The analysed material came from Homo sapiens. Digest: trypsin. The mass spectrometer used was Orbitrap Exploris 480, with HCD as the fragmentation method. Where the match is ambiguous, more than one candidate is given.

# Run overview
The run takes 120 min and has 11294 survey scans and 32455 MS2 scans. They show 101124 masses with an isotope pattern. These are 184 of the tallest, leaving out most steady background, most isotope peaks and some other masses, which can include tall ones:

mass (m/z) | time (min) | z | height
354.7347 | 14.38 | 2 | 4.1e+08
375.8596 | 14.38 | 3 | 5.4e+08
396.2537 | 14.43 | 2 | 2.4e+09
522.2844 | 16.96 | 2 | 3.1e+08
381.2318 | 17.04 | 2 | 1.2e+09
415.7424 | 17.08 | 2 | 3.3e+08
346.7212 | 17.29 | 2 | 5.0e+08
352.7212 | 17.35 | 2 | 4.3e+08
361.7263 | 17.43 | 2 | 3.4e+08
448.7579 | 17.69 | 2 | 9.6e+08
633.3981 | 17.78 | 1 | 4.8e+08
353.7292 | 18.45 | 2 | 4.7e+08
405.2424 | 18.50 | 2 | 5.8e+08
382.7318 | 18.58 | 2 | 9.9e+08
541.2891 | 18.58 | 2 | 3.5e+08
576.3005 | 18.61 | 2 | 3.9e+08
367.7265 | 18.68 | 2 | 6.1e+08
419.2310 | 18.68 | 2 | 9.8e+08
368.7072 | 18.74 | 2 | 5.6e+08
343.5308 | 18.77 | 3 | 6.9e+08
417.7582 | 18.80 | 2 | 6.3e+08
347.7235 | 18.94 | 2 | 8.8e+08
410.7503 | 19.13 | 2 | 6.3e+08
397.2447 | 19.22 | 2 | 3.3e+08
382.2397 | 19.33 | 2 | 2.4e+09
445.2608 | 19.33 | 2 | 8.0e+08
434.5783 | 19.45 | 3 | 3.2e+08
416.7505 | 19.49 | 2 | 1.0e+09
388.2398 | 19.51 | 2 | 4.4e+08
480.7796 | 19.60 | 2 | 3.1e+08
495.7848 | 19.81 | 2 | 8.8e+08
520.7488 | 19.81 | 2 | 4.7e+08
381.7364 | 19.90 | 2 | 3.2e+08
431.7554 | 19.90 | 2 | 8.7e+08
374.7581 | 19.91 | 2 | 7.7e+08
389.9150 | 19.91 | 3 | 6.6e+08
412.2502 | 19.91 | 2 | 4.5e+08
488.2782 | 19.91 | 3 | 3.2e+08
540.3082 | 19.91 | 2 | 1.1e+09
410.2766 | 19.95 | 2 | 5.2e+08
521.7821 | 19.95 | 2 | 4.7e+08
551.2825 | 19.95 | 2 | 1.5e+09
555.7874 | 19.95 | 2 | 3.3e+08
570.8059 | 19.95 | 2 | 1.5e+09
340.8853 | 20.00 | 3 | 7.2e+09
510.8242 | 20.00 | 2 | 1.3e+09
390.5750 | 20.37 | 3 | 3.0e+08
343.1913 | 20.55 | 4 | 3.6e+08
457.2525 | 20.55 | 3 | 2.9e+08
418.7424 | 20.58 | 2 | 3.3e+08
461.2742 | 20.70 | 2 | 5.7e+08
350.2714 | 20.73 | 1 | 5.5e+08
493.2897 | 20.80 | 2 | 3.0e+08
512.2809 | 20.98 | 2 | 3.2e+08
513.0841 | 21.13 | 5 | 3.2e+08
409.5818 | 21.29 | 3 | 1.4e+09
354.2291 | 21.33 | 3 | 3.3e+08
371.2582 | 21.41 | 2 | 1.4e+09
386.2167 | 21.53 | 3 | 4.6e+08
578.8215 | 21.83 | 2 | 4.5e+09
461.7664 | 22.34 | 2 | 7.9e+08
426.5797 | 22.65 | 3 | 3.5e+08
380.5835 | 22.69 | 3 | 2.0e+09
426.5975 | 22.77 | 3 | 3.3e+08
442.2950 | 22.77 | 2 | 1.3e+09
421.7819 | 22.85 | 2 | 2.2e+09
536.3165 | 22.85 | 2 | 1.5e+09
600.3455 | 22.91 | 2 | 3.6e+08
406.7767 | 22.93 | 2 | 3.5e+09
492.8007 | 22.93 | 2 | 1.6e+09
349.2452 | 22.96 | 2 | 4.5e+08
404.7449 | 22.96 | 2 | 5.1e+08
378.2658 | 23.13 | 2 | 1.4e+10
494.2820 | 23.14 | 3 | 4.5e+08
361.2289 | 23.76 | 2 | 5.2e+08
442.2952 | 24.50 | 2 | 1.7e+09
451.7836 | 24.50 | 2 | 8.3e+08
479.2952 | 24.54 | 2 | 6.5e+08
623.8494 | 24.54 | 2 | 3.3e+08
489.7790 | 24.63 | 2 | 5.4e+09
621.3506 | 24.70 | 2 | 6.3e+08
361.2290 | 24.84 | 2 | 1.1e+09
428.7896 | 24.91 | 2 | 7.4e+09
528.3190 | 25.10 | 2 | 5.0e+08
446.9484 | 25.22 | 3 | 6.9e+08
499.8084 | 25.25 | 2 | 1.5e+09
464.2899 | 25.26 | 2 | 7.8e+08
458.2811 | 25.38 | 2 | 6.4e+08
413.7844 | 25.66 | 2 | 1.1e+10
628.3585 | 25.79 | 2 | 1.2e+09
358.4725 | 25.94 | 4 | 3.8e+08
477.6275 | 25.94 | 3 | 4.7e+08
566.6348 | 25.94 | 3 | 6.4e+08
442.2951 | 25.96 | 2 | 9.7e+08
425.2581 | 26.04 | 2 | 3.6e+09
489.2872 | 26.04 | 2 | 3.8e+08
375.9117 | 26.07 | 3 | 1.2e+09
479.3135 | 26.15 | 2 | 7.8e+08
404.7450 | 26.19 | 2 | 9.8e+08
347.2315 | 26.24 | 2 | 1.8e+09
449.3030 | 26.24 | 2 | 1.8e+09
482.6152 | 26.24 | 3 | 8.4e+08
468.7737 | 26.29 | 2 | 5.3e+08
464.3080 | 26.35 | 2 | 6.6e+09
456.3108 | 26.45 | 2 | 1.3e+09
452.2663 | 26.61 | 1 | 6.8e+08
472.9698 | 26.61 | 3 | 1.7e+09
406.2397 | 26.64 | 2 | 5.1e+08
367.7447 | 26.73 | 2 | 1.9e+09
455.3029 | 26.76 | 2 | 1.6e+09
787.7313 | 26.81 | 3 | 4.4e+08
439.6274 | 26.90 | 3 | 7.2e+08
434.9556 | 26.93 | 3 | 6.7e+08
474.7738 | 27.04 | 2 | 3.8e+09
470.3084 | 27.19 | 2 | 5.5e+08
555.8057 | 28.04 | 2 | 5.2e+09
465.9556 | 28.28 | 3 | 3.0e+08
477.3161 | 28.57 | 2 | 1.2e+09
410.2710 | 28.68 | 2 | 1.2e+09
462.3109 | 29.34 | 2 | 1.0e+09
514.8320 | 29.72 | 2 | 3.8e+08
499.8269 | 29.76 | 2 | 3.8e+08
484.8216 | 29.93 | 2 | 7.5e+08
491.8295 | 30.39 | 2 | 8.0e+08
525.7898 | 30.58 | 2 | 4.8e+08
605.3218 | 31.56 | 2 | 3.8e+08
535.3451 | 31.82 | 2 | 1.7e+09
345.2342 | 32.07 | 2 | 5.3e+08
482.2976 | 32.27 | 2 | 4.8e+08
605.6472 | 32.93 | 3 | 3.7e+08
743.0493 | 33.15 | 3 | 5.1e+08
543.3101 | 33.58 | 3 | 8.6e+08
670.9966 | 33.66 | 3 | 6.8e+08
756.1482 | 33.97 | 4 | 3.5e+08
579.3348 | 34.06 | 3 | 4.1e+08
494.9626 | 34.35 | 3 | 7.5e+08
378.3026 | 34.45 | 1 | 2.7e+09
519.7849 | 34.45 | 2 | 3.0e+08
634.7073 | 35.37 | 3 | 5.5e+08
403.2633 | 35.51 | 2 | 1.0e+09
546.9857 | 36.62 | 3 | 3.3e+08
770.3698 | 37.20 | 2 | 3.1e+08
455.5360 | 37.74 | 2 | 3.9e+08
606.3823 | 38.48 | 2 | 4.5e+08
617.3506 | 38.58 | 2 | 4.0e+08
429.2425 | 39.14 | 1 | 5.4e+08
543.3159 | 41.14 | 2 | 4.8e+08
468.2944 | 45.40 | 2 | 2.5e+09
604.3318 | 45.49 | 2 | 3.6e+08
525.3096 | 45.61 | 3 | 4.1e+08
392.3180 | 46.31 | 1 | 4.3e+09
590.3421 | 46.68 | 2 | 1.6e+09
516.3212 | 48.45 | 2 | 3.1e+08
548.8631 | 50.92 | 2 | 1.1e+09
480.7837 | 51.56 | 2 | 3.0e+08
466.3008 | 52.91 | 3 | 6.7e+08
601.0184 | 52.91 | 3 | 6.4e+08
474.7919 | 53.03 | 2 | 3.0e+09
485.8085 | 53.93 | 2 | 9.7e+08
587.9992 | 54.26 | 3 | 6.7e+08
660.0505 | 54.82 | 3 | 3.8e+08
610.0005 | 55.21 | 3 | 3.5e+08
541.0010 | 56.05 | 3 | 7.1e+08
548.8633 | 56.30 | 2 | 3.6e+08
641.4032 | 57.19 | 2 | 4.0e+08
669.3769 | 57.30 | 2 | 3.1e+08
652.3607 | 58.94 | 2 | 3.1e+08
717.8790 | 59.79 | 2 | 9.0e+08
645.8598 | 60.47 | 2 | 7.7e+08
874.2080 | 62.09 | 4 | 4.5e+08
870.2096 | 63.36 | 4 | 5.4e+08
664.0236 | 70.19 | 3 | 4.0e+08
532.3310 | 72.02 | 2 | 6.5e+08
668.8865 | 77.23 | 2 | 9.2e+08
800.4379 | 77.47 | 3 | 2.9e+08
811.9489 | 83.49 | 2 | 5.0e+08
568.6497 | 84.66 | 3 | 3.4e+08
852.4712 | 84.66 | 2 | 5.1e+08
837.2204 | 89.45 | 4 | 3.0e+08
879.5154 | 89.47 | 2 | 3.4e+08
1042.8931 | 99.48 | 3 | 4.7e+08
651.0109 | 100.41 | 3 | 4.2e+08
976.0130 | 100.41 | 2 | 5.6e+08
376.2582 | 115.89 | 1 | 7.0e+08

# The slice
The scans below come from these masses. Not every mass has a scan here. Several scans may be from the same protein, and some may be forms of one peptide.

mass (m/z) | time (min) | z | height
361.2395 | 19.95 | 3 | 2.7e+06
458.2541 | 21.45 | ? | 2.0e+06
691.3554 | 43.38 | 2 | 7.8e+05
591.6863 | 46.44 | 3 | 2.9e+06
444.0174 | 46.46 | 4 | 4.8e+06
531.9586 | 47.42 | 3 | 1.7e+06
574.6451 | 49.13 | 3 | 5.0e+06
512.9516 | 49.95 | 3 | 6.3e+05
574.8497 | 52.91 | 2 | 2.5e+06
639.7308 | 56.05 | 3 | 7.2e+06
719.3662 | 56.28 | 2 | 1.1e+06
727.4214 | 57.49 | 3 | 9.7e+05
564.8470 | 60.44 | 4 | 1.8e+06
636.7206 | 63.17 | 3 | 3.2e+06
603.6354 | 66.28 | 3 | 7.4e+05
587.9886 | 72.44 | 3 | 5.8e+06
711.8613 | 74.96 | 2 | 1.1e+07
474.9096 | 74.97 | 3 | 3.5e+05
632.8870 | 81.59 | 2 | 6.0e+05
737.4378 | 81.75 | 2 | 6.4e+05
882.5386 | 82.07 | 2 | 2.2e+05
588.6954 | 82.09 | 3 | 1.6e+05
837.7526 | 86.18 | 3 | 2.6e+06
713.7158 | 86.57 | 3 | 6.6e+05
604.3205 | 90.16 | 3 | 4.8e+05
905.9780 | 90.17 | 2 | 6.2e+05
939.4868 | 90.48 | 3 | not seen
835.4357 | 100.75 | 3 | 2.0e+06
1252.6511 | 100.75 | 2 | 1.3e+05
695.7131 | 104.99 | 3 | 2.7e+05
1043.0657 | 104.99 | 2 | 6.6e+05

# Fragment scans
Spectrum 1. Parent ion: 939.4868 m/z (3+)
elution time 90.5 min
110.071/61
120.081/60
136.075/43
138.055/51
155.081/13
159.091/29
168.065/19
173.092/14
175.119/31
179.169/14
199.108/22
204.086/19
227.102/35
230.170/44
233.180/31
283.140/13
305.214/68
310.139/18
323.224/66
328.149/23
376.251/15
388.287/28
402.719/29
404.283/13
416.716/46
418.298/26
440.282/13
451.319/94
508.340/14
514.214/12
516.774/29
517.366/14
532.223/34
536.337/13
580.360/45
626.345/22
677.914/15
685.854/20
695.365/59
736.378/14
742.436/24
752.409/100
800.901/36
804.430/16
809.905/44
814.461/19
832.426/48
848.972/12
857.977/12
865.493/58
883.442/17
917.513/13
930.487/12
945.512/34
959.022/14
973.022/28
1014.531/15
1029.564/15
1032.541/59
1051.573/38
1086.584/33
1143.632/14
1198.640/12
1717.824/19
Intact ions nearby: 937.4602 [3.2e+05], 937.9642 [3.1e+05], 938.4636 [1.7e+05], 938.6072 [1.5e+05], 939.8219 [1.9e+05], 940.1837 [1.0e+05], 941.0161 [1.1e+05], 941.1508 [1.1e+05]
Explained peaks: Imm-H at 110.071, Imm-F at 120.081, Imm-W at 159.091, int PT at 199.108, intact tag at 305.214, b5++ at 416.716, y1 at 451.319, b7++ at 516.774, y2 at 580.360, b11-H2O++ at 685.854, b4 at 695.365, b12-H2O++ at 736.378, y4 at 752.409, b13-H2O++ at 800.901, a5 at 804.430, b13++ at 809.905, b5 at 832.426, y5 at 865.493, b14++ at 883.442, a6 at 917.513, b6 at 945.512, b7-H2O at 1014.531, b7 at 1032.541, y6 at 1051.573, y7 at 1198.640
First choice: [+304.2071]-EGFGHLSPTGTTEFWLGN[+0.9840]EK[+304.2071], probability 0.98

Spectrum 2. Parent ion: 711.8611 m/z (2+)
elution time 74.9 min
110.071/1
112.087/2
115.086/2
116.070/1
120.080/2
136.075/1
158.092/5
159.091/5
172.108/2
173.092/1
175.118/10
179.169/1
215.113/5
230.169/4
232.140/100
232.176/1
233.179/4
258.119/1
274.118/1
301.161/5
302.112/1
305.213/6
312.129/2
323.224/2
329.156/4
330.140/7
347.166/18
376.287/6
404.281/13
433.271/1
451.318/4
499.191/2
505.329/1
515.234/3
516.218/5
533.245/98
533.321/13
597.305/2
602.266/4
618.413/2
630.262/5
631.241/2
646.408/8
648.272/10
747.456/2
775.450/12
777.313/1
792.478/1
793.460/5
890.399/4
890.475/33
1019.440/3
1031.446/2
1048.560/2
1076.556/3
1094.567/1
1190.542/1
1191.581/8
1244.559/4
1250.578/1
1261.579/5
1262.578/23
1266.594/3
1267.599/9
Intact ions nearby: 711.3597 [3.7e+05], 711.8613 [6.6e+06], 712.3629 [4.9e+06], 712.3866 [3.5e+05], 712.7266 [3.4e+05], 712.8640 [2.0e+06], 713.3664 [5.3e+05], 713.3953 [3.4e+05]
Explained peaks: Imm-R-NH3 at 112.087, y1-NH3 at 158.092, Imm-W at 159.091, y1 at 175.118, y2-NH3 at 215.113, y2 at 232.140, int DW-CO at 274.118, int DW at 302.112, intact tag at 305.213, y3-H2O at 329.156, y3-NH3 at 330.140, y3 at 347.166, a1 at 376.287, b1 at 404.281, a2 at 505.329, y4-H2O at 515.234, y4-NH3 at 516.218, y4 at 533.245, b2 at 533.321, a3 at 618.413, y5-H2O at 630.262, y5-NH3 at 631.241, b3 at 646.408, y5 at 648.272, a4 at 747.456, b4 at 775.450, y6 at 777.313, y7 at 890.399, b5 at 890.475, y8 at 1019.440, a6 at 1048.560, b6 at 1076.556, b7 at 1191.581
First choice: [+304.2071]-VELEDWN[+0.9840]GR, probability 0.99

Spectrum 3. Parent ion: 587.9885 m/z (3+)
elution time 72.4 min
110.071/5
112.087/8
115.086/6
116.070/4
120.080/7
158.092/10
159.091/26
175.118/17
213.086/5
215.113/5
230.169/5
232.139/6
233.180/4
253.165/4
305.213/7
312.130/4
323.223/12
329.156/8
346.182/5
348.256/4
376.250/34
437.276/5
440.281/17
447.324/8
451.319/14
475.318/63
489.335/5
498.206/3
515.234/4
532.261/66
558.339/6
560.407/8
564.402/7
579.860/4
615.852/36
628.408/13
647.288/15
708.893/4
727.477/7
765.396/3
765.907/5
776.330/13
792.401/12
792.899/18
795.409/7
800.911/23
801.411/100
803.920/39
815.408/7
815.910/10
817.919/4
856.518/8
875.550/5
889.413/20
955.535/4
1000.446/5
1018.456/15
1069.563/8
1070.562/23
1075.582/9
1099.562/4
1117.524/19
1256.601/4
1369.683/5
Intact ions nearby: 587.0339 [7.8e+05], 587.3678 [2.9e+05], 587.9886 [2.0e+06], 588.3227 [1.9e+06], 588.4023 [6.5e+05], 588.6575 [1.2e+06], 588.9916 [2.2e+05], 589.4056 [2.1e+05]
Explained peaks: Imm-R-NH3 at 112.087, y1-NH3 at 158.092, Imm-W at 159.091, y1 at 175.118, y2-NH3 at 215.113, y2 at 232.139, intact tag at 305.213, b3++ at 323.223, y3-NH3 at 329.156, y3 at 346.182, a1 at 348.256, b1 at 376.250, b5++ at 437.276, b2 at 489.335, y4-NH3 at 515.234, y4 at 532.261, b7++ at 558.339, b8++ at 615.852, b3-NH3 at 628.408, y5 at 647.288, b9++ at 708.893, b4-NH3 at 727.477, b10++ at 765.907, y6 at 776.330, b5-NH3 at 856.518, y7 at 889.413, y8-H2O at 1000.446, y8 at 1018.456, y9 at 1117.524, y10-NH3 at 1256.601, y11-NH3 at 1369.683
First choice: [+304.2071]-ALRVELEDWNGR, probability 0.99

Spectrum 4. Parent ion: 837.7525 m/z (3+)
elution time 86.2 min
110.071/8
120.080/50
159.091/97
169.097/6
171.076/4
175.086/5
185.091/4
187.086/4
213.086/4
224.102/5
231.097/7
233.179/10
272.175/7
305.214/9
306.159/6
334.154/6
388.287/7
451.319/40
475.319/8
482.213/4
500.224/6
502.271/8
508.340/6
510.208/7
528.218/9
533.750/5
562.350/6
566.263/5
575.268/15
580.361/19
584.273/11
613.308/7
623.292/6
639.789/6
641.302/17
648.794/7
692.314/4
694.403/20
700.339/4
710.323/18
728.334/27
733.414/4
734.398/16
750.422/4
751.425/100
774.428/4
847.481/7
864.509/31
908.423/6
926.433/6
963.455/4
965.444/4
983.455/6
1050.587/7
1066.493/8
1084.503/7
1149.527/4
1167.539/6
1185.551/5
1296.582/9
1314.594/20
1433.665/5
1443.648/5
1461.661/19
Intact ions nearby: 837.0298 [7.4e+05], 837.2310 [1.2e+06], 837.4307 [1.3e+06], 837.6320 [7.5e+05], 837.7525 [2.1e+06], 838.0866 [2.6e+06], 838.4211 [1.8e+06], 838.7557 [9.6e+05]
Explained peaks: Imm-H at 110.071, Imm-F at 120.080, Imm-W at 159.091, int SP at 185.091, int TE-H2O at 213.086, int TE at 231.097, intact tag at 305.214, int FW-CO at 306.159, int FW at 334.154, y1 at 451.319, a5 at 500.224, b5-H2O at 510.208, b5 at 528.218, b11-H2O++ at 533.750, y2-H2O at 562.350, y2 at 580.361, b12-H2O++ at 584.273, a6 at 613.308, b6-H2O at 623.292, b6 at 641.302, b13-H2O++ at 648.794, y3 at 694.403, a7 at 700.339, b7-H2O at 710.323, b7 at 728.334, y4-H2O at 733.414, y4-NH3 at 734.398, y4 at 751.425, y5-NH3 at 847.481, y5 at 864.509, b9-H2O at 908.423, b9 at 926.433, b10-H2O at 965.444, b10 at 983.455, y6 at 1050.587, b11-H2O at 1066.493, b11 at 1084.503, b12-H2O at 1167.539, b12 at 1185.551, b13-H2O at 1296.582, b13 at 1314.594, a14 at 1433.665, b14-H2O at 1443.648, b14 at 1461.661
First choice: EGFGHLSPTGTTEFWLGNEK[+304.2071], probability 0.99

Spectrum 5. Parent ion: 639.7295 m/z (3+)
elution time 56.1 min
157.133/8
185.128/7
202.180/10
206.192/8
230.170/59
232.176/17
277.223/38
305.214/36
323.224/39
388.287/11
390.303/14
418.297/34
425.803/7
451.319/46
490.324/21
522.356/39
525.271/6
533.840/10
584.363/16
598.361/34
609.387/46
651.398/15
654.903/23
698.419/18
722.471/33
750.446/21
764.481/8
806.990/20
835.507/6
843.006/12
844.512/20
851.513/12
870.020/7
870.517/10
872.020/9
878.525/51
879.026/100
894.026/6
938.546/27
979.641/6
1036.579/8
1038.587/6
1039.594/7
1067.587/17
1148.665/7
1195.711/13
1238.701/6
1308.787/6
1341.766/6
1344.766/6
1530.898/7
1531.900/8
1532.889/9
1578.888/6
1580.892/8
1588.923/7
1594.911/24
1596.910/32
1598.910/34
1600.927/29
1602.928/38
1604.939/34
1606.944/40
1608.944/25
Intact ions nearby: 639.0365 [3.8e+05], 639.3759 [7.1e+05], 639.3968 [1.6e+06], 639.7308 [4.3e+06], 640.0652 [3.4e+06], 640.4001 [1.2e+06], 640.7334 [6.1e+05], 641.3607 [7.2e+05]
Explained peaks: intact tag at 305.214, a1 at 390.303, b1 at 418.297, b2++ at 425.803, y1 at 451.319, b3++ at 490.324, y2 at 522.356, b4++ at 533.840, b5++ at 598.361, y3 at 609.387, b6++ at 654.903, b7++ at 698.419, y4 at 722.471, y8++ at 750.446, y5 at 851.513, y6 at 938.546, b3 at 979.641, y7 at 1067.587, b5 at 1195.711, b6 at 1308.787
First choice: [+304.2071]-IK[+304.2071]Q[+0.9840]SELSAK[+304.2071], probability 0.99

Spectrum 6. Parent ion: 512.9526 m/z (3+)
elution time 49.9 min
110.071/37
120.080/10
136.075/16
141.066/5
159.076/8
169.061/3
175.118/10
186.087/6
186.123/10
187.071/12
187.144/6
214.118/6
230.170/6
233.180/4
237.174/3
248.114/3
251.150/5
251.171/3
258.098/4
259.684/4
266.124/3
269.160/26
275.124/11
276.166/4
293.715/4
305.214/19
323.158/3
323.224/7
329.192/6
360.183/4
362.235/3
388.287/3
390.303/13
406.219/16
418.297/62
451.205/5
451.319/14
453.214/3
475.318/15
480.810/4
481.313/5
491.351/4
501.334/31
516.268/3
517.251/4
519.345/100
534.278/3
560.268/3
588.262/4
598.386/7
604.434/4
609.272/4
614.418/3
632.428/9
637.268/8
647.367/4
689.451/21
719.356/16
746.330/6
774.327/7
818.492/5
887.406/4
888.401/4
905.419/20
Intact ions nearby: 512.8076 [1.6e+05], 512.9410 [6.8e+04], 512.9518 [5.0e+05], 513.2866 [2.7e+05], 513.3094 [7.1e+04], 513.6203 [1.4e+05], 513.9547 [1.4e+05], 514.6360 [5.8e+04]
Explained peaks: Imm-H at 110.071, int GE-CO at 159.076, int GE-H2O at 169.061, int GQ at 186.087, int GE at 187.071, y2-H2O at 251.150, int QH at 266.124, y2 at 269.160, int HH at 275.124, intact tag at 305.214, y5-NH3++ at 323.158, y6++ at 360.183, a1 at 390.303, y3 at 406.219, b1 at 418.297, int GQQH at 451.205, y8++ at 453.214, a2 at 491.351, b2-H2O at 501.334, y4-H2O at 516.268, y4-NH3 at 517.251, b2 at 519.345, y4 at 534.278, a3 at 604.434, b3-H2O at 614.418, b3 at 632.428, b4 at 689.451, y6 at 719.356, b5 at 818.492, y8-H2O at 887.406, y8-NH3 at 888.401, y8 at 905.419
First choice: [+304.2071]-LTIGEGQQHHL, probability 0.99

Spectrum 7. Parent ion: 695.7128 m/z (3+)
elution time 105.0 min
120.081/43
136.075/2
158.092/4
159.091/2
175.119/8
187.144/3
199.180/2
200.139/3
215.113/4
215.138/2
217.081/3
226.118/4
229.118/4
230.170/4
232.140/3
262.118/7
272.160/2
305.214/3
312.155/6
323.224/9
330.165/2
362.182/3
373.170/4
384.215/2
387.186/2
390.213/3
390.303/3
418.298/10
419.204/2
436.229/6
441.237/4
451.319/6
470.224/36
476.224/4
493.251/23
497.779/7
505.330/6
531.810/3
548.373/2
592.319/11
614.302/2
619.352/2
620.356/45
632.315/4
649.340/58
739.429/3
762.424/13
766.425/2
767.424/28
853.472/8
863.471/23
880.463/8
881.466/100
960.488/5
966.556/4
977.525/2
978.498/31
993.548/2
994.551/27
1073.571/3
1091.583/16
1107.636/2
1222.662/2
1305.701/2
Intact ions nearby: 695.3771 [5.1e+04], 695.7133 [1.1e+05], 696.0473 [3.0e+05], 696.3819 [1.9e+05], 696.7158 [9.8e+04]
Explained peaks: Imm-F at 120.081, y1-NH3 at 158.092, y1 at 175.119, int TL-CO at 187.144, y2-NH3 at 215.113, int TL at 215.138, int DT at 217.081, int ID at 229.118, y2 at 232.140, int FN at 262.118, int TLG at 272.160, intact tag at 305.214, int IDT-H2O at 312.155, int IDT at 330.165, y3-NH3 at 362.182, int DTLG at 387.186, a1 at 390.303, b1 at 418.298, y4-NH3 at 419.204, y4 at 436.229, y5-NH3 at 476.224, y5 at 493.251, b2 at 505.330, y6 at 592.319, b3 at 620.356, y7-NH3 at 632.315, y7 at 649.340, a4 at 739.429, y8 at 762.424, b4 at 767.424, a5 at 853.472, y9 at 863.471, b5 at 881.466, y10-H2O at 960.488, a6 at 966.556, b6-NH3 at 977.525, y10 at 978.498, b6 at 994.551, y11-H2O at 1073.571, y11 at 1091.583, b7 at 1107.636, b8 at 1222.662, b9-H2O at 1305.701
First choice: [+304.2071]-LSDFNIIDTLGVGGFGR, probability 0.99

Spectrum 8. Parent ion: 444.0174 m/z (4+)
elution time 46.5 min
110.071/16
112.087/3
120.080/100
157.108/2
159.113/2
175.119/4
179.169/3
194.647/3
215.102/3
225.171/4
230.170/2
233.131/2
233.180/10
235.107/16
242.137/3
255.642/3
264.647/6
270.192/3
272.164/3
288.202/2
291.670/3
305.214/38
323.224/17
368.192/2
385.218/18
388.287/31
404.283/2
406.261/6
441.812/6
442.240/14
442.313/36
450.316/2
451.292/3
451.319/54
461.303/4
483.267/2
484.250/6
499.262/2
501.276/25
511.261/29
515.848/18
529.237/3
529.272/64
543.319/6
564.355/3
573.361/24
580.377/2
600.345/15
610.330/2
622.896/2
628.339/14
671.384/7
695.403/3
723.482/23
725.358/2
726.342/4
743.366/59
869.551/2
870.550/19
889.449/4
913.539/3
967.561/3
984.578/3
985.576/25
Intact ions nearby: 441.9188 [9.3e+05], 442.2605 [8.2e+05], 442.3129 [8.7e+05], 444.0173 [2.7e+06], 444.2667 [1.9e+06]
Explained peaks: Imm-R-NH3 at 112.087, Imm-F at 120.080, int VD at 215.102, b2 at 270.192, intact tag at 305.214, b3-NH3 at 368.192, b3 at 385.218, b4 at 442.240, y2++ at 442.313, y1 at 451.319, a5 at 501.276, b5-H2O at 511.261, y3++ at 515.848, b5 at 529.272, y4-H2O++ at 564.355, y4++ at 573.361, int FK[+304.2071] at 580.377, a6 at 600.345, b6-H2O at 610.330, y5++ at 622.896, b6 at 628.339, int DFK[+304.2071] at 695.403, b7-H2O at 725.358, b7-NH3 at 726.342, b7 at 743.366
First choice: RLDGSVDFK[+304.2071]K[+304.2071], probability 0.99

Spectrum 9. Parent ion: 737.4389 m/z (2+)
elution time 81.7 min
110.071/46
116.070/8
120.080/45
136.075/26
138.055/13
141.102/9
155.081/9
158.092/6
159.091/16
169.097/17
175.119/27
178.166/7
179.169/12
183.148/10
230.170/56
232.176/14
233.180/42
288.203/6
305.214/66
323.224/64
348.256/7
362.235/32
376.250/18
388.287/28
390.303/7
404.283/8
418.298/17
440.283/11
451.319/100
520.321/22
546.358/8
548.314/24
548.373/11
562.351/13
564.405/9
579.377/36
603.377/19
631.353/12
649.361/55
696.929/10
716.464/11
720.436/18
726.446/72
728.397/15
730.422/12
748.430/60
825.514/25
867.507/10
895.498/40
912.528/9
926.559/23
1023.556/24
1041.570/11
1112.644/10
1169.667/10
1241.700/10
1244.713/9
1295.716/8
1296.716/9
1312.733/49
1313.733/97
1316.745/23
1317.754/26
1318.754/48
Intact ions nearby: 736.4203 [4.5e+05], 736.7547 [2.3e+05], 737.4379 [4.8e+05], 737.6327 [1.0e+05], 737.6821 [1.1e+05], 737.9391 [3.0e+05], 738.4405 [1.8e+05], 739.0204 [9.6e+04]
Explained peaks: Imm-F at 120.080, Imm-W at 159.091, intact tag at 305.214, b1 at 362.235, y1 at 451.319, a2 at 520.321, b2 at 548.314, y2-NH3 at 562.351, y2 at 579.377, b3-H2O at 631.353, b3 at 649.361, a4 at 720.436, y3 at 726.446, b4-H2O at 730.422, b4 at 748.430, y4 at 825.514, a5 at 867.507, b5 at 895.498, y5 at 926.559, b6 at 1023.556, y6 at 1112.644
First choice: [+304.2071]-GWTVFQK[+304.2071], probability 0.99

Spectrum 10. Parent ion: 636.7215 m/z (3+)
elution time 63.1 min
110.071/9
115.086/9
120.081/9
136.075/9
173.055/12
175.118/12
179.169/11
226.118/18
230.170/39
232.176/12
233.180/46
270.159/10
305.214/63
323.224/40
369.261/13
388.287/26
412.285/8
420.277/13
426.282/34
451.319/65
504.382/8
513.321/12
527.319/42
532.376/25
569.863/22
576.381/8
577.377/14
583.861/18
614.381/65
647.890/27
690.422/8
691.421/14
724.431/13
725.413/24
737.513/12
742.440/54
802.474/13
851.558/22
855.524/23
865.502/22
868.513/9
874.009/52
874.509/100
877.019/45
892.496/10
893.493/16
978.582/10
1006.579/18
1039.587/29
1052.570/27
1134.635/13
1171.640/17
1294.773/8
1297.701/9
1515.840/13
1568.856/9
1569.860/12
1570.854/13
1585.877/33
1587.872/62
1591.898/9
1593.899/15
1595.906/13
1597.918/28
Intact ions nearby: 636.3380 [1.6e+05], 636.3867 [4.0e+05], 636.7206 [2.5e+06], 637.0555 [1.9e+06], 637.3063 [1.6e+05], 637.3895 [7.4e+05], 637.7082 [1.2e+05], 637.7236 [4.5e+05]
Explained peaks: Imm-Y at 136.075, intact tag at 305.214, b1++ at 369.261, b2++ at 426.282, y1 at 451.319, b3++ at 527.319, b4++ at 583.861, y2 at 614.381, b5++ at 647.890, y3-H2O at 724.431, y3-NH3 at 725.413, b1 at 737.513, y3 at 742.440, b2 at 851.558, y4 at 855.524, y6 at 1171.640, b5 at 1294.773
First choice: [+304.2071]-K[+304.2071]NW[+15.9949]IQYK[+304.2071], probability 0.90

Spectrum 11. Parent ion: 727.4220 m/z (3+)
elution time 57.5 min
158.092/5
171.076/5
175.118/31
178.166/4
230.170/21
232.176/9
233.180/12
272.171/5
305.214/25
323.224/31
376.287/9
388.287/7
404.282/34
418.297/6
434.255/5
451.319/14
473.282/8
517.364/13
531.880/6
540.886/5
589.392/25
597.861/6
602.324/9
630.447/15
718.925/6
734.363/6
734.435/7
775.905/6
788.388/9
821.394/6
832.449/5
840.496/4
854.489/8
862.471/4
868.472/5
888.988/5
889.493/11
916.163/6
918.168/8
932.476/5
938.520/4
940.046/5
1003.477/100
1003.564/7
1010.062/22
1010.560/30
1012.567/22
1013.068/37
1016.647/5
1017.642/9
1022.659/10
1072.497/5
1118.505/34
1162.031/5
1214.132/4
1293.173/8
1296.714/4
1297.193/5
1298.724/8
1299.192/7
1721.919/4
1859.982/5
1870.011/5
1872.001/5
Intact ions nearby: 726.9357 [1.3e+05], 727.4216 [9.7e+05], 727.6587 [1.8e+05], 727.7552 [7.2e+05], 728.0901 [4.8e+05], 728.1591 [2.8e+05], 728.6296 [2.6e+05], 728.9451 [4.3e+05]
Explained peaks: y1-NH3 at 158.092, y1 at 175.118, intact tag at 305.214, a1 at 376.287, b1 at 404.282, y4 at 473.282, b2 at 517.364, b4++ at 531.880, b5++ at 589.392, y5 at 602.324, b3 at 630.447, y11++ at 775.905, y7 at 788.388, y12++ at 832.449, b10++ at 854.489, y13++ at 888.988, y13++ M+1 at 889.493, y9 at 1003.477, b13++ at 1003.564, y10 at 1118.505
First choice: [+304.2071]-VILK[+304.2071]N[+0.9840]SQGEEVAQR, probability 0.99

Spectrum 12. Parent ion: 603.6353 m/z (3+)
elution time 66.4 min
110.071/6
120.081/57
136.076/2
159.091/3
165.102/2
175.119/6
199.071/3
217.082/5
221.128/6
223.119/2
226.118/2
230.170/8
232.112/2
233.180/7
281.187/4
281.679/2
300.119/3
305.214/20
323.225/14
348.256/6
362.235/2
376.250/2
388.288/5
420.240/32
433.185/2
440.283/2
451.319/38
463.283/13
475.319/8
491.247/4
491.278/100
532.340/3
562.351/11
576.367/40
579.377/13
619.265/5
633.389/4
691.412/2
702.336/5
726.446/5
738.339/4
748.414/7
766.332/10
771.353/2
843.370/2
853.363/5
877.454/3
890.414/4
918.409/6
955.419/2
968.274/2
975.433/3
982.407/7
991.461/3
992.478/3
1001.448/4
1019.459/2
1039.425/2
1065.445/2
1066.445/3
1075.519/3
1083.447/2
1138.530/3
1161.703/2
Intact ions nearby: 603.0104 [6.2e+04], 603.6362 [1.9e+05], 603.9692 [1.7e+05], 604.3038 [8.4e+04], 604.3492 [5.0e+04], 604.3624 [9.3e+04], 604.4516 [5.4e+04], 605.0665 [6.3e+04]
Explained peaks: Imm-F at 120.081, Imm-W at 159.091, y2-NH3++ at 281.679, intact tag at 305.214, b3 at 433.185, y1 at 451.319, y2-NH3 at 562.351, y2 at 579.377, b4 at 619.265, b5-CH4SO at 702.336, y3 at 726.446, a5 at 738.339, b5 at 766.332, b6 at 853.363, b7-CH4SO at 918.409, b7 at 982.407, b8-CH4SO at 1019.459, b8-H2O at 1065.445, b8 at 1083.447
First choice: M[+15.9949]REWFSETFQK[+304.2071], probability 0.98

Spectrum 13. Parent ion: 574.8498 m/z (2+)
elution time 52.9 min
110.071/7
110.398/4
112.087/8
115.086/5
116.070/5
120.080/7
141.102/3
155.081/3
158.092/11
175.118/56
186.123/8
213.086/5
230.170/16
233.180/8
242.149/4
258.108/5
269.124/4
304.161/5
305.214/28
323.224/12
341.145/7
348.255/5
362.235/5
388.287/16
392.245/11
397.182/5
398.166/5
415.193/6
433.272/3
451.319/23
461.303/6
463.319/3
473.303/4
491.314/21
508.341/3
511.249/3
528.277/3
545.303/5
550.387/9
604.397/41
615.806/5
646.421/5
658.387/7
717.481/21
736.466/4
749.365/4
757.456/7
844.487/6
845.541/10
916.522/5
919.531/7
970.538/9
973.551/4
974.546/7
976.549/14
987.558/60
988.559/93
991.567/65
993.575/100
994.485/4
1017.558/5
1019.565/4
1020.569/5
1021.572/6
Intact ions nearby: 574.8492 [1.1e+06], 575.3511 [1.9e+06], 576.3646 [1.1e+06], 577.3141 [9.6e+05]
Explained peaks: Imm-R-NH3 at 112.087, y1-NH3 at 158.092, y1 at 175.118, y2 at 304.161, intact tag at 305.214, b1 at 392.245, y3-NH3 at 415.193, a2 at 463.319, b2-H2O at 473.303, b2 at 491.314, y4-NH3 at 528.277, y4 at 545.303, b3 at 604.397, y5 at 658.387, b4 at 717.481, y6 at 757.456, b5 at 845.541
First choice: [+304.2071]-SVILQER, probability 0.50; alternatively [+304.2071]-SVLLQER, probability 0.50

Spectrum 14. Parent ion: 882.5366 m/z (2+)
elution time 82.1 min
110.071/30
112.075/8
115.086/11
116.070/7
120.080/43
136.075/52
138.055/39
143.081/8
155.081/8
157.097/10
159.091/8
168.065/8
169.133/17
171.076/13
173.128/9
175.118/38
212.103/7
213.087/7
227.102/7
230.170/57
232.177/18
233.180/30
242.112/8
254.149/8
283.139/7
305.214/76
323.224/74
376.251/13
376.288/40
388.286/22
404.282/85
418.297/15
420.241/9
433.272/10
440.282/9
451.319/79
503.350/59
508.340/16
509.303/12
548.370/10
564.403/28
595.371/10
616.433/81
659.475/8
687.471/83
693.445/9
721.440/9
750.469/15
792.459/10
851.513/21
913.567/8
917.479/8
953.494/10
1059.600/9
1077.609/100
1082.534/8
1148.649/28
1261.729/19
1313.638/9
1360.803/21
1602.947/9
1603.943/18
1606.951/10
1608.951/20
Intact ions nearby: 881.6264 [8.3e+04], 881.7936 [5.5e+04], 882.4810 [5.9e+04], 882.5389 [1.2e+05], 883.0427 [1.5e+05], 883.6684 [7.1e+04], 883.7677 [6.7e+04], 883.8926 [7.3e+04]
Explained peaks: int PE at 227.102, intact tag at 305.214, a1 at 376.288, b1 at 404.282, y1 at 451.319, b2 at 503.350, y2 at 564.403, b3 at 616.433, a4 at 659.475, b4 at 687.471, y3 at 693.445, y4 at 750.469, y5 at 851.513, b6 at 913.567, y7-H2O at 1059.600, y7 at 1077.609, y8 at 1148.649, y9 at 1261.729, y10 at 1360.803
First choice: [+304.2071]-VVLAPETGELK[+304.2071], probability 0.99

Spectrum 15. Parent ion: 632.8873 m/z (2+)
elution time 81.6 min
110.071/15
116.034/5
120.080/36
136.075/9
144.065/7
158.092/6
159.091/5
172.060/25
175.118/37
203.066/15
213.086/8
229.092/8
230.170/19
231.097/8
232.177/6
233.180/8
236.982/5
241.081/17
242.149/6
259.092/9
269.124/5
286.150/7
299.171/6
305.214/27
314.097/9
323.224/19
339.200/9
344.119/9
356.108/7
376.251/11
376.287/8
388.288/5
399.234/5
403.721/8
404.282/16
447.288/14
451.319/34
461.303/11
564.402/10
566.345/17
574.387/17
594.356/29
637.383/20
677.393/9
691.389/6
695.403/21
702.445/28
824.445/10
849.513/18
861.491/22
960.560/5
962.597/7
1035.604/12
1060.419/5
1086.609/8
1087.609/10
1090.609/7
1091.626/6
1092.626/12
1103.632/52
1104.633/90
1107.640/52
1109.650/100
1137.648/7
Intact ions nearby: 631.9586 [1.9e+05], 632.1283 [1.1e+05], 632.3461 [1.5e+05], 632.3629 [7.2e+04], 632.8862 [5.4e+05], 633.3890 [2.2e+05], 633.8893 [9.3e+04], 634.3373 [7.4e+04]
Explained peaks: Imm-F at 120.080, y1-NH3 at 158.092, y1 at 175.118, y2-NH3 at 286.150, int GLQ at 299.171, intact tag at 305.214, a1 at 376.287, y3-NH3 at 399.234, b1 at 404.282, b2 at 461.303, b3 at 574.387, y5 at 691.389, b4 at 702.445, b5 at 849.513, y7 at 861.491, b6 at 962.597
First choice: [+304.2071]-VGLQFLQR, probability 0.99

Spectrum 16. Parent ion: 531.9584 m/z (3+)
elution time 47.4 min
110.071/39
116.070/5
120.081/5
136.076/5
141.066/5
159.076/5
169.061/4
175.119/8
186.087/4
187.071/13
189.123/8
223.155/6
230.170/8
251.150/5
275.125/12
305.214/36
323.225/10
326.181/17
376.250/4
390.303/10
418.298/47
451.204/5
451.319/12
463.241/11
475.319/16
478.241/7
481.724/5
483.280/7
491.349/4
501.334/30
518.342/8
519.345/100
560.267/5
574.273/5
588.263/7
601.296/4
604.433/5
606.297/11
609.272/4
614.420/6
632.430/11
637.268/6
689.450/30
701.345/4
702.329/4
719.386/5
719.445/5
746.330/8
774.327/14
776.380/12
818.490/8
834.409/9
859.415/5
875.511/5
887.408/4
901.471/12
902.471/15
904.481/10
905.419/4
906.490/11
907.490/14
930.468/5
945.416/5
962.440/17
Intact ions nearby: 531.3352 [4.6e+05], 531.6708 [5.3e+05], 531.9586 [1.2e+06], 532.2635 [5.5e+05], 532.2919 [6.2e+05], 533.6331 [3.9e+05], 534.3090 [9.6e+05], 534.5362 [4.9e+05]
Compared with scan 6, the neutral mass is about 57.02 Da heavier. Recurring here: that scan's b1, b2, b3, b4 and b5. Moved by the same mass, divided by the ion's charge: that scan's y2 to 326.181 (y3 here), y3 to 463.241 (y4 here), y6 to 776.380 (y7 here), y8 to 962.440 (y9 here), y8++ to 481.724 (y9++ here).
Explained peaks: Imm-H at 110.071, int GE-CO at 159.076, int GE-H2O at 169.061, int GQ at 186.087, int GE at 187.071, y2 at 189.123, int HL-CO at 223.155, int HL at 251.150, int HH at 275.125, intact tag at 305.214, y3 at 326.181, a1 at 390.303, b1 at 418.298, int GQQH at 451.204, y4 at 463.241, y9++ at 481.724, a2 at 491.349, b2-H2O at 501.334, b2 at 519.345, y5-NH3 at 574.273, a3 at 604.433, b3-H2O at 614.420, b3 at 632.430, b4 at 689.450, y6-NH3 at 702.329, y7 at 776.380, b5 at 818.490, b6 at 875.511, y8-H2O at 887.408, y8 at 905.419, y9-NH3 at 945.416, y9 at 962.440
First choice: [+304.2071]-LTIGEGQQHHLG, probability 0.99

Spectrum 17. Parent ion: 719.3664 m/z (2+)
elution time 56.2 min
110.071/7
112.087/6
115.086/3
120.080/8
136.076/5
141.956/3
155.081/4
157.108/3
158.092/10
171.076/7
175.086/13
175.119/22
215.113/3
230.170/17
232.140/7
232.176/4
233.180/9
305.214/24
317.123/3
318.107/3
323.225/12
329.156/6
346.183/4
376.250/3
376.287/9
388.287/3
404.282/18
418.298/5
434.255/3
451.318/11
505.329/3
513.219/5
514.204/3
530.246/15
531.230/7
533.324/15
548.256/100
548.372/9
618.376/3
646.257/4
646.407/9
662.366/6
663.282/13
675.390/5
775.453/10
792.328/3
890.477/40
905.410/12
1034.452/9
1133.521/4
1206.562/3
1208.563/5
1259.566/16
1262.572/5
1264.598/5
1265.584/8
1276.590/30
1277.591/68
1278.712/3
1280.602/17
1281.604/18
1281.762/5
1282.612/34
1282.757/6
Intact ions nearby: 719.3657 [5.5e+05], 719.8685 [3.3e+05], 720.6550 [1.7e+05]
Relative to scan 2, this peptide measures about 15.01 Da heavier. The peaks in common include scan 2's b1, b2, b3, b4, b5, y1 and y2. Shifted by that mass: scan 2's y4 to 548.256, y5 to 663.282, y6 to 792.328, y7 to 905.410, y8 to 1034.452.
Explained peaks: Imm-R-NH3 at 112.087, y1-H2O at 157.108, y1-NH3 at 158.092, y1 at 175.119, y2-NH3 at 215.113, y2 at 232.140, intact tag at 305.214, int W[+15.9949]N at 317.123, int DW[+15.9949] at 318.107, y3-NH3 at 329.156, y3 at 346.183, a1 at 376.287, b1 at 404.282, a2 at 505.329, y4-H2O at 530.246, y4-NH3 at 531.230, b2 at 533.324, y4 at 548.256, y5-NH3 at 646.257, b3 at 646.407, y5 at 663.282, b4 at 775.453, y6 at 792.328, b5 at 890.477, y7 at 905.410, y8 at 1034.452
First choice: [+304.2071]-VELEDW[+15.9949]NGR, probability 0.90

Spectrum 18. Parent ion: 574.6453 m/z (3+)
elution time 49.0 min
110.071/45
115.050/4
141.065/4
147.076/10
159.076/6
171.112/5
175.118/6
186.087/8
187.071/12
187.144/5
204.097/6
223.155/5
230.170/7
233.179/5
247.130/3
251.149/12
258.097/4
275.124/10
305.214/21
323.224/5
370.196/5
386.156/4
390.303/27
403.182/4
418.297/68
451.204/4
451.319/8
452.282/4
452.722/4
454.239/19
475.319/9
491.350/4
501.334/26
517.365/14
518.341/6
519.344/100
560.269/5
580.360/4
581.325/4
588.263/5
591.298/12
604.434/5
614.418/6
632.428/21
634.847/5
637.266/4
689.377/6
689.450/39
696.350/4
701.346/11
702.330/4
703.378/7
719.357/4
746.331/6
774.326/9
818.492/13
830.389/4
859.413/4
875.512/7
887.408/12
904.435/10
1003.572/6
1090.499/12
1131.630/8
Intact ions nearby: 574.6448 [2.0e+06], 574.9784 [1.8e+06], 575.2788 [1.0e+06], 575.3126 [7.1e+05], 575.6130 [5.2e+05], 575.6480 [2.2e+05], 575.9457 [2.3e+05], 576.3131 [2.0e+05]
Relative to scan 16, the neutral mass is about 128.06 Da heavier. Shared peaks include scan 16's b1, b2, b3, b4, b5 and b6. Shifted by that mass: scan 16's y3 to 454.239 (y5 here), y4 to 591.298 (y6 here), y7 to 904.435 (y9 here), y9 to 1090.499 (y11 here).
Explained peaks: Imm-H at 110.071, int GG at 115.050, y2 at 147.076, int GE-CO at 159.076, int IG at 171.112, y3-H2O at 186.087, int GE at 187.071, y3 at 204.097, int HL-CO at 223.155, int HH-CO at 247.130, int HL at 251.149, int HH at 275.124, intact tag at 305.214, a1 at 390.303, int QHH at 403.182, b1 at 418.297, int GQQH at 451.204, y9++ at 452.722, y5 at 454.239, a2 at 491.350, b2-H2O at 501.334, b2 at 519.344, y6 at 591.298, a3 at 604.434, b3-H2O at 614.418, b3 at 632.428, b9++ at 634.847, b4 at 689.450, y7-NH3 at 702.330, b10++ at 703.378, y7 at 719.357, b5 at 818.492, y8-NH3 at 830.389, b6 at 875.512, y9-NH3 at 887.408, y9 at 904.435, b7 at 1003.572, y11 at 1090.499, b8 at 1131.630
First choice: [+304.2071]-LTIGEGQQHHLGGA, probability 0.99

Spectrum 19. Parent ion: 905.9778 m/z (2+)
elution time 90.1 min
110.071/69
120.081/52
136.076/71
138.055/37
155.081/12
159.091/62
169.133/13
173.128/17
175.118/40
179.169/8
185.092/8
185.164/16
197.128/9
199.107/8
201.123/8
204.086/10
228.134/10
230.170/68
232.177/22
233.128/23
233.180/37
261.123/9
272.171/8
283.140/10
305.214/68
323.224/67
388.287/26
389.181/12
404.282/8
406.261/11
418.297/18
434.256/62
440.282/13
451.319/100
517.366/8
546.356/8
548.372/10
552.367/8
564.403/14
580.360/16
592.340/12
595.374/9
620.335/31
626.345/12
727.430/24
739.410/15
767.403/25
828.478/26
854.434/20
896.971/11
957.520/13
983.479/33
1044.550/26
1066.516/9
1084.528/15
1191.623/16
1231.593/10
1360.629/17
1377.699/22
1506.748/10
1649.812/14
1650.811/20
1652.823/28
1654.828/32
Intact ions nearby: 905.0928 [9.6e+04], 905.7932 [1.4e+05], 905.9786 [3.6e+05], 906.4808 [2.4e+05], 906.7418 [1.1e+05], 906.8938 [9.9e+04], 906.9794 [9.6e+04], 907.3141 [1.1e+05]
Explained peaks: Imm-F at 120.081, Imm-W at 159.091, intact tag at 305.214, a1 at 406.261, b1 at 434.256, y1 at 451.319, y2 at 580.360, a2 at 592.340, b2 at 620.335, y3 at 727.430, a3 at 739.410, b3 at 767.403, y4 at 828.478, b4 at 854.434, p-H2O++ at 896.971, y5 at 957.520, b5 at 983.479, y6 at 1044.550, b6-H2O at 1066.516, b6 at 1084.528, y7 at 1191.623, b7 at 1231.593, b8 at 1360.629, y8 at 1377.699
First choice: [+304.2071]-EWFSETFQ[+0.9840]K[+304.2071], probability 0.99

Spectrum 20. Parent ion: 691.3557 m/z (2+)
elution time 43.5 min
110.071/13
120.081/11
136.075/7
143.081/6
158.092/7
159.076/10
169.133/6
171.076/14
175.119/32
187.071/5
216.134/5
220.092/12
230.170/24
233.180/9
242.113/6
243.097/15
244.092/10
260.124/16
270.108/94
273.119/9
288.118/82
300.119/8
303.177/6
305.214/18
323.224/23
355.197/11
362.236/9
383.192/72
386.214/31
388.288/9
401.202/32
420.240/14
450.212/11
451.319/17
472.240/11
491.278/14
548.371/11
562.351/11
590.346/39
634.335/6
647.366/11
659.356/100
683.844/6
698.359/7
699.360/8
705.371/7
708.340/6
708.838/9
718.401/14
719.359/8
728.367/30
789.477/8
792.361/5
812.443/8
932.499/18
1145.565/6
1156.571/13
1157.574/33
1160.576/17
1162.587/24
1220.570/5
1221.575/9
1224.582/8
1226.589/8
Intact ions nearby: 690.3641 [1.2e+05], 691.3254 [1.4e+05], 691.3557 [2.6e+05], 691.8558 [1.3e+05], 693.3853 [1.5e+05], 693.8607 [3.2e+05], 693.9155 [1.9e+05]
Explained peaks: y1-NH3 at 158.092, y1 at 175.119, y3 at 303.177, intact tag at 305.214, b1 at 362.236, y4-CH4SO at 386.214, y4 at 450.212, a3 at 562.351, b3 at 590.346, b4 at 647.366, p-CH4SO++ at 659.356, b5 at 718.401, y8-CH4SO at 728.367, y8 at 792.361, b7 at 932.499
First choice: [+304.2071]-GLDGAVDM[+15.9949]GAR, probability 0.90

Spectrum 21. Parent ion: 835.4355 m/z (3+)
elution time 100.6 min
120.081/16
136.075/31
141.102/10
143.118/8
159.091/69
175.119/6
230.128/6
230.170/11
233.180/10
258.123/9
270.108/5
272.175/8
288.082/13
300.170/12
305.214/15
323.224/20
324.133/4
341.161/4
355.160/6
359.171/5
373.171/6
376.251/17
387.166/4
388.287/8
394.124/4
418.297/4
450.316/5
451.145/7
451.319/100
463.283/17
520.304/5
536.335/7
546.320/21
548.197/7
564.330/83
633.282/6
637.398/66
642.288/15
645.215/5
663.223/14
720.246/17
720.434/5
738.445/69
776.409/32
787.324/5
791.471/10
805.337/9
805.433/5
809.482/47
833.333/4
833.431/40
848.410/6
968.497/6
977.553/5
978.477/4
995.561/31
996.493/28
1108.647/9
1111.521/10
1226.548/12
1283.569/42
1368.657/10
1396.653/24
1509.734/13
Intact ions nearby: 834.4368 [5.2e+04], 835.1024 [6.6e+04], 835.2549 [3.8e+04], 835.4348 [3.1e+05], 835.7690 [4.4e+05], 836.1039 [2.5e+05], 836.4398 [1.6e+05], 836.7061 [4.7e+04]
Explained peaks: Imm-Y at 136.075, Imm-W at 159.091, int WA-CO at 230.128, int WA at 258.123, int PN[+0.9840]G at 270.108, int IW-CO at 272.175, int DN[+0.9840]G at 288.082, int IW at 300.170, intact tag at 305.214, int WAT-H2O at 341.161, int WAT at 359.171, b1 at 376.251, int YDN[+0.9840] at 394.124, int N[+0.9840]GYD at 451.145, y1 at 451.319, b2 at 463.283, a3 at 536.335, b3-H2O at 546.320, int PN[+0.9840]GYD at 548.197, b3 at 564.330, y2 at 637.398, int PN[+0.9840]GYDN[+0.9840] at 663.223, y3-H2O at 720.434, y3 at 738.445, b5 at 776.409, y4-H2O at 791.471, a6 at 805.433, y4 at 809.482, b6 at 833.431, a7 at 968.497, y5-H2O at 977.553, b7-H2O at 978.477, y5 at 995.561, b7 at 996.493, y6 at 1108.647, b8 at 1111.521, b9 at 1226.548, b10 at 1283.569, a11 at 1368.657, b11 at 1396.653, b12 at 1509.734
First choice: [+304.2071]-ASTPN[+0.9840]GYDN[+0.9840]GIIWATWK[+304.2071], probability 0.98

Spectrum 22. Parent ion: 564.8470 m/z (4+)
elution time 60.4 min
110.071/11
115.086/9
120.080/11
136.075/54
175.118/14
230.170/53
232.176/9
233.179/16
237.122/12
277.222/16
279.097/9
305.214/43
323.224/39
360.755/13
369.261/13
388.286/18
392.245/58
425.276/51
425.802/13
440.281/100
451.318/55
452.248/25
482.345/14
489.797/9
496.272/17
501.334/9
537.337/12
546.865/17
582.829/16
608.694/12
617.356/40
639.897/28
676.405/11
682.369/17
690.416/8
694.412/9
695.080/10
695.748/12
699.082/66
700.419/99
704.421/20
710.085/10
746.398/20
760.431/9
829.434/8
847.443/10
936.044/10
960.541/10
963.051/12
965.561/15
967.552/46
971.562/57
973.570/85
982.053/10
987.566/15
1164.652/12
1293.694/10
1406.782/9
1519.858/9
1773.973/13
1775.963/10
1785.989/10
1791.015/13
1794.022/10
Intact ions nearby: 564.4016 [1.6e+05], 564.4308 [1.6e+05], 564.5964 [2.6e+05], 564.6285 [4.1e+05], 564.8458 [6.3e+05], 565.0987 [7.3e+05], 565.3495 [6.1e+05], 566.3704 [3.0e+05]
Explained peaks: intact tag at 305.214, y3++ at 360.755, b1++ at 369.261, y4++ at 425.276, b2++ at 425.802, y1 at 451.318, b3++ at 482.345, y5++ at 489.797, b4++ at 546.865, y7++ at 582.829, b6++ at 639.897, b7++ at 704.421, y10++ at 760.431, y7 at 1164.652, y8 at 1293.694, y9 at 1406.782, y10 at 1519.858
First choice: [+304.2071]-K[+304.2071]LLEGEEERLK[+304.2071], probability 0.99

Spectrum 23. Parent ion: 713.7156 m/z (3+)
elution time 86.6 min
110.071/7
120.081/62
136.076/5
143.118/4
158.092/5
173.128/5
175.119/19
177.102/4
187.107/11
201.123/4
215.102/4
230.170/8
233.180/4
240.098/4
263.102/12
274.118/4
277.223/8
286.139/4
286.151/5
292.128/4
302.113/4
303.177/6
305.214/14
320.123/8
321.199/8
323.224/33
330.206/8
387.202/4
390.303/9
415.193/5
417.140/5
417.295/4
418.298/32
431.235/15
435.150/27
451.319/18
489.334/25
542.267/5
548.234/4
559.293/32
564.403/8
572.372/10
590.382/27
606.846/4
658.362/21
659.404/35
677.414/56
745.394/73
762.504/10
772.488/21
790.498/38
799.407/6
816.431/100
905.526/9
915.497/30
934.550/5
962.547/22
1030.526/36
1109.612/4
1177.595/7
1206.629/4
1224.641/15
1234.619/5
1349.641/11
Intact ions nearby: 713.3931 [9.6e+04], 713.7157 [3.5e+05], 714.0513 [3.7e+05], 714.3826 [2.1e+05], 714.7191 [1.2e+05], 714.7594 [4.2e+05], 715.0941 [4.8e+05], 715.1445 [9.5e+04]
Explained peaks: Imm-F at 120.081, y1-NH3 at 158.092, int SL-CO at 173.128, y1 at 175.119, int SV at 187.107, int SL at 201.123, int DV at 215.102, int FD at 263.102, int LDG at 286.139, y2-NH3 at 286.151, y2 at 303.177, intact tag at 305.214, int DGF at 320.123, a1 at 390.303, b1 at 418.298, y3 at 431.235, int DGFD at 435.150, b2 at 489.334, y4-NH3 at 542.267, y4 at 559.293, b3-H2O at 572.372, b3 at 590.382, y5 at 658.362, b4-H2O at 659.404, b4 at 677.414, y6 at 745.394, a5 at 762.504, b5-H2O at 772.488, b5 at 790.498, y7-NH3 at 799.407, y7 at 816.431, b6 at 905.526, y8 at 915.497, a7 at 934.550, b7 at 962.547, y9 at 1030.526, b8 at 1109.612, y10 at 1177.595, b9-H2O at 1206.629, b9 at 1224.641, y11 at 1234.619, y12 at 1349.641
First choice: [+304.2071]-IATSLDGFDVASVQQQR, probability 0.99

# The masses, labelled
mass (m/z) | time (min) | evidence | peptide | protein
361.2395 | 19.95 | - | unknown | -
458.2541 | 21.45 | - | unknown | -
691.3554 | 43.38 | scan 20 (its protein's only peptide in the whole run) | [+304.2071]-GLDGAVDM[+15.9949]GAR | ALDH16A1 (rests on one peptide)
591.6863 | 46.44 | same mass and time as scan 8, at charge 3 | RLDGSVDFK[+304.2071]K[+304.2071] | FGG
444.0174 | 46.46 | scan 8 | RLDGSVDFK[+304.2071]K[+304.2071] | FGG
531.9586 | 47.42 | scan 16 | [+304.2071]-LTIGEGQQHHLG | FGG
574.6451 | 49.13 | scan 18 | [+304.2071]-LTIGEGQQHHLGGA | FGG
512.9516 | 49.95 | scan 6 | [+304.2071]-LTIGEGQQHHL | FGG
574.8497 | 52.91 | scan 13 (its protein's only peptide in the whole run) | [+304.2071]-SVILQER (I or L uncertain) | MTMR11 (or a close relative) (rests on one peptide)
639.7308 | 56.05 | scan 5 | [+304.2071]-IK[+304.2071]Q[+0.9840]SELSAK[+304.2071] | APOC1
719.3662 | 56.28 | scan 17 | [+304.2071]-VELEDW[+15.9949]NGR | FGG
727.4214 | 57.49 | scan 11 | [+304.2071]-VILK[+304.2071]N[+0.9840]SQGEEVAQR | LMNB1
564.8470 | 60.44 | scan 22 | [+304.2071]-K[+304.2071]LLEGEEERLK[+304.2071] | LMNB1 (or a close relative)
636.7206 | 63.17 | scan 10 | [+304.2071]-K[+304.2071]NW[+15.9949]IQYK[+304.2071] | FGG
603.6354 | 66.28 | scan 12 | M[+15.9949]REWFSETFQK[+304.2071] | APOC1
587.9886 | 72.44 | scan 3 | [+304.2071]-ALRVELEDWNGR | FGG
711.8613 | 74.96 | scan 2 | [+304.2071]-VELEDWN[+0.9840]GR | FGG
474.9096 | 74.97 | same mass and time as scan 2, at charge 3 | [+304.2071]-VELEDWN[+0.9840]GR | FGG
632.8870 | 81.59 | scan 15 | [+304.2071]-VGLQFLQR | CYP27A1
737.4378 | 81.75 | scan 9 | [+304.2071]-GWTVFQK[+304.2071] | FGG
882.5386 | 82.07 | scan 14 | [+304.2071]-VVLAPETGELK[+304.2071] | CYP27A1
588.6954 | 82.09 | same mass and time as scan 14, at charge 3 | [+304.2071]-VVLAPETGELK[+304.2071] | CYP27A1
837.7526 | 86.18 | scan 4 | EGFGHLSPTGTTEFWLGNEK[+304.2071] | FGG
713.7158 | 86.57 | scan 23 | [+304.2071]-IATSLDGFDVASVQQQR | PLIN3
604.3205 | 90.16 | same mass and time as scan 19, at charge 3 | [+304.2071]-EWFSETFQ[+0.9840]K[+304.2071] | APOC1
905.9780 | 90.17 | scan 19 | [+304.2071]-EWFSETFQ[+0.9840]K[+304.2071] | APOC1
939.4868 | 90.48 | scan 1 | [+304.2071]-EGFGHLSPTGTTEFWLGN[+0.9840]EK[+304.2071] | FGG
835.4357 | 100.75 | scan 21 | [+304.2071]-ASTPN[+0.9840]GYDN[+0.9840]GIIWATWK[+304.2071] | FGG
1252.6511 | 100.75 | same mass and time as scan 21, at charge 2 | [+304.2071]-ASTPN[+0.9840]GYDN[+0.9840]GIIWATWK[+304.2071] | FGG
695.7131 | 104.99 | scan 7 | [+304.2071]-LSDFNIIDTLGVGGFGR | PRKG1
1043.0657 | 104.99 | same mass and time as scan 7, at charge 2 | [+304.2071]-LSDFNIIDTLGVGGFGR | PRKG1

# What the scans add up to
- Scans 1, 2, 3, 4, 6, 8, 9, 10, 16, 17, 18 and 21: 10 peptides of Fibrinogen gamma chain (FGG, P02679). These scans cover residues 216-258, 271-282, 383-399 and 418-431 of its 453 residues.
- Scans 5, 12 and 19: 3 peptides of Apolipoprotein C-I (APOC1, P02654). These scans cover residues 55-74 of its 83 residues.
- Scans 11 and 22: 2 peptides of Lamin-B1 (LMNB1, P20700). These scans cover residues 379-389 and 529-542 of its 586 residues. 1 of the peptides could also come from a close relative.
- Scans 14 and 15: 2 peptides of Sterol 26-hydroxylase, mitochondrial (CYP27A1, Q02318). These scans cover residues 499-509 and 522-529 of its 531 residues.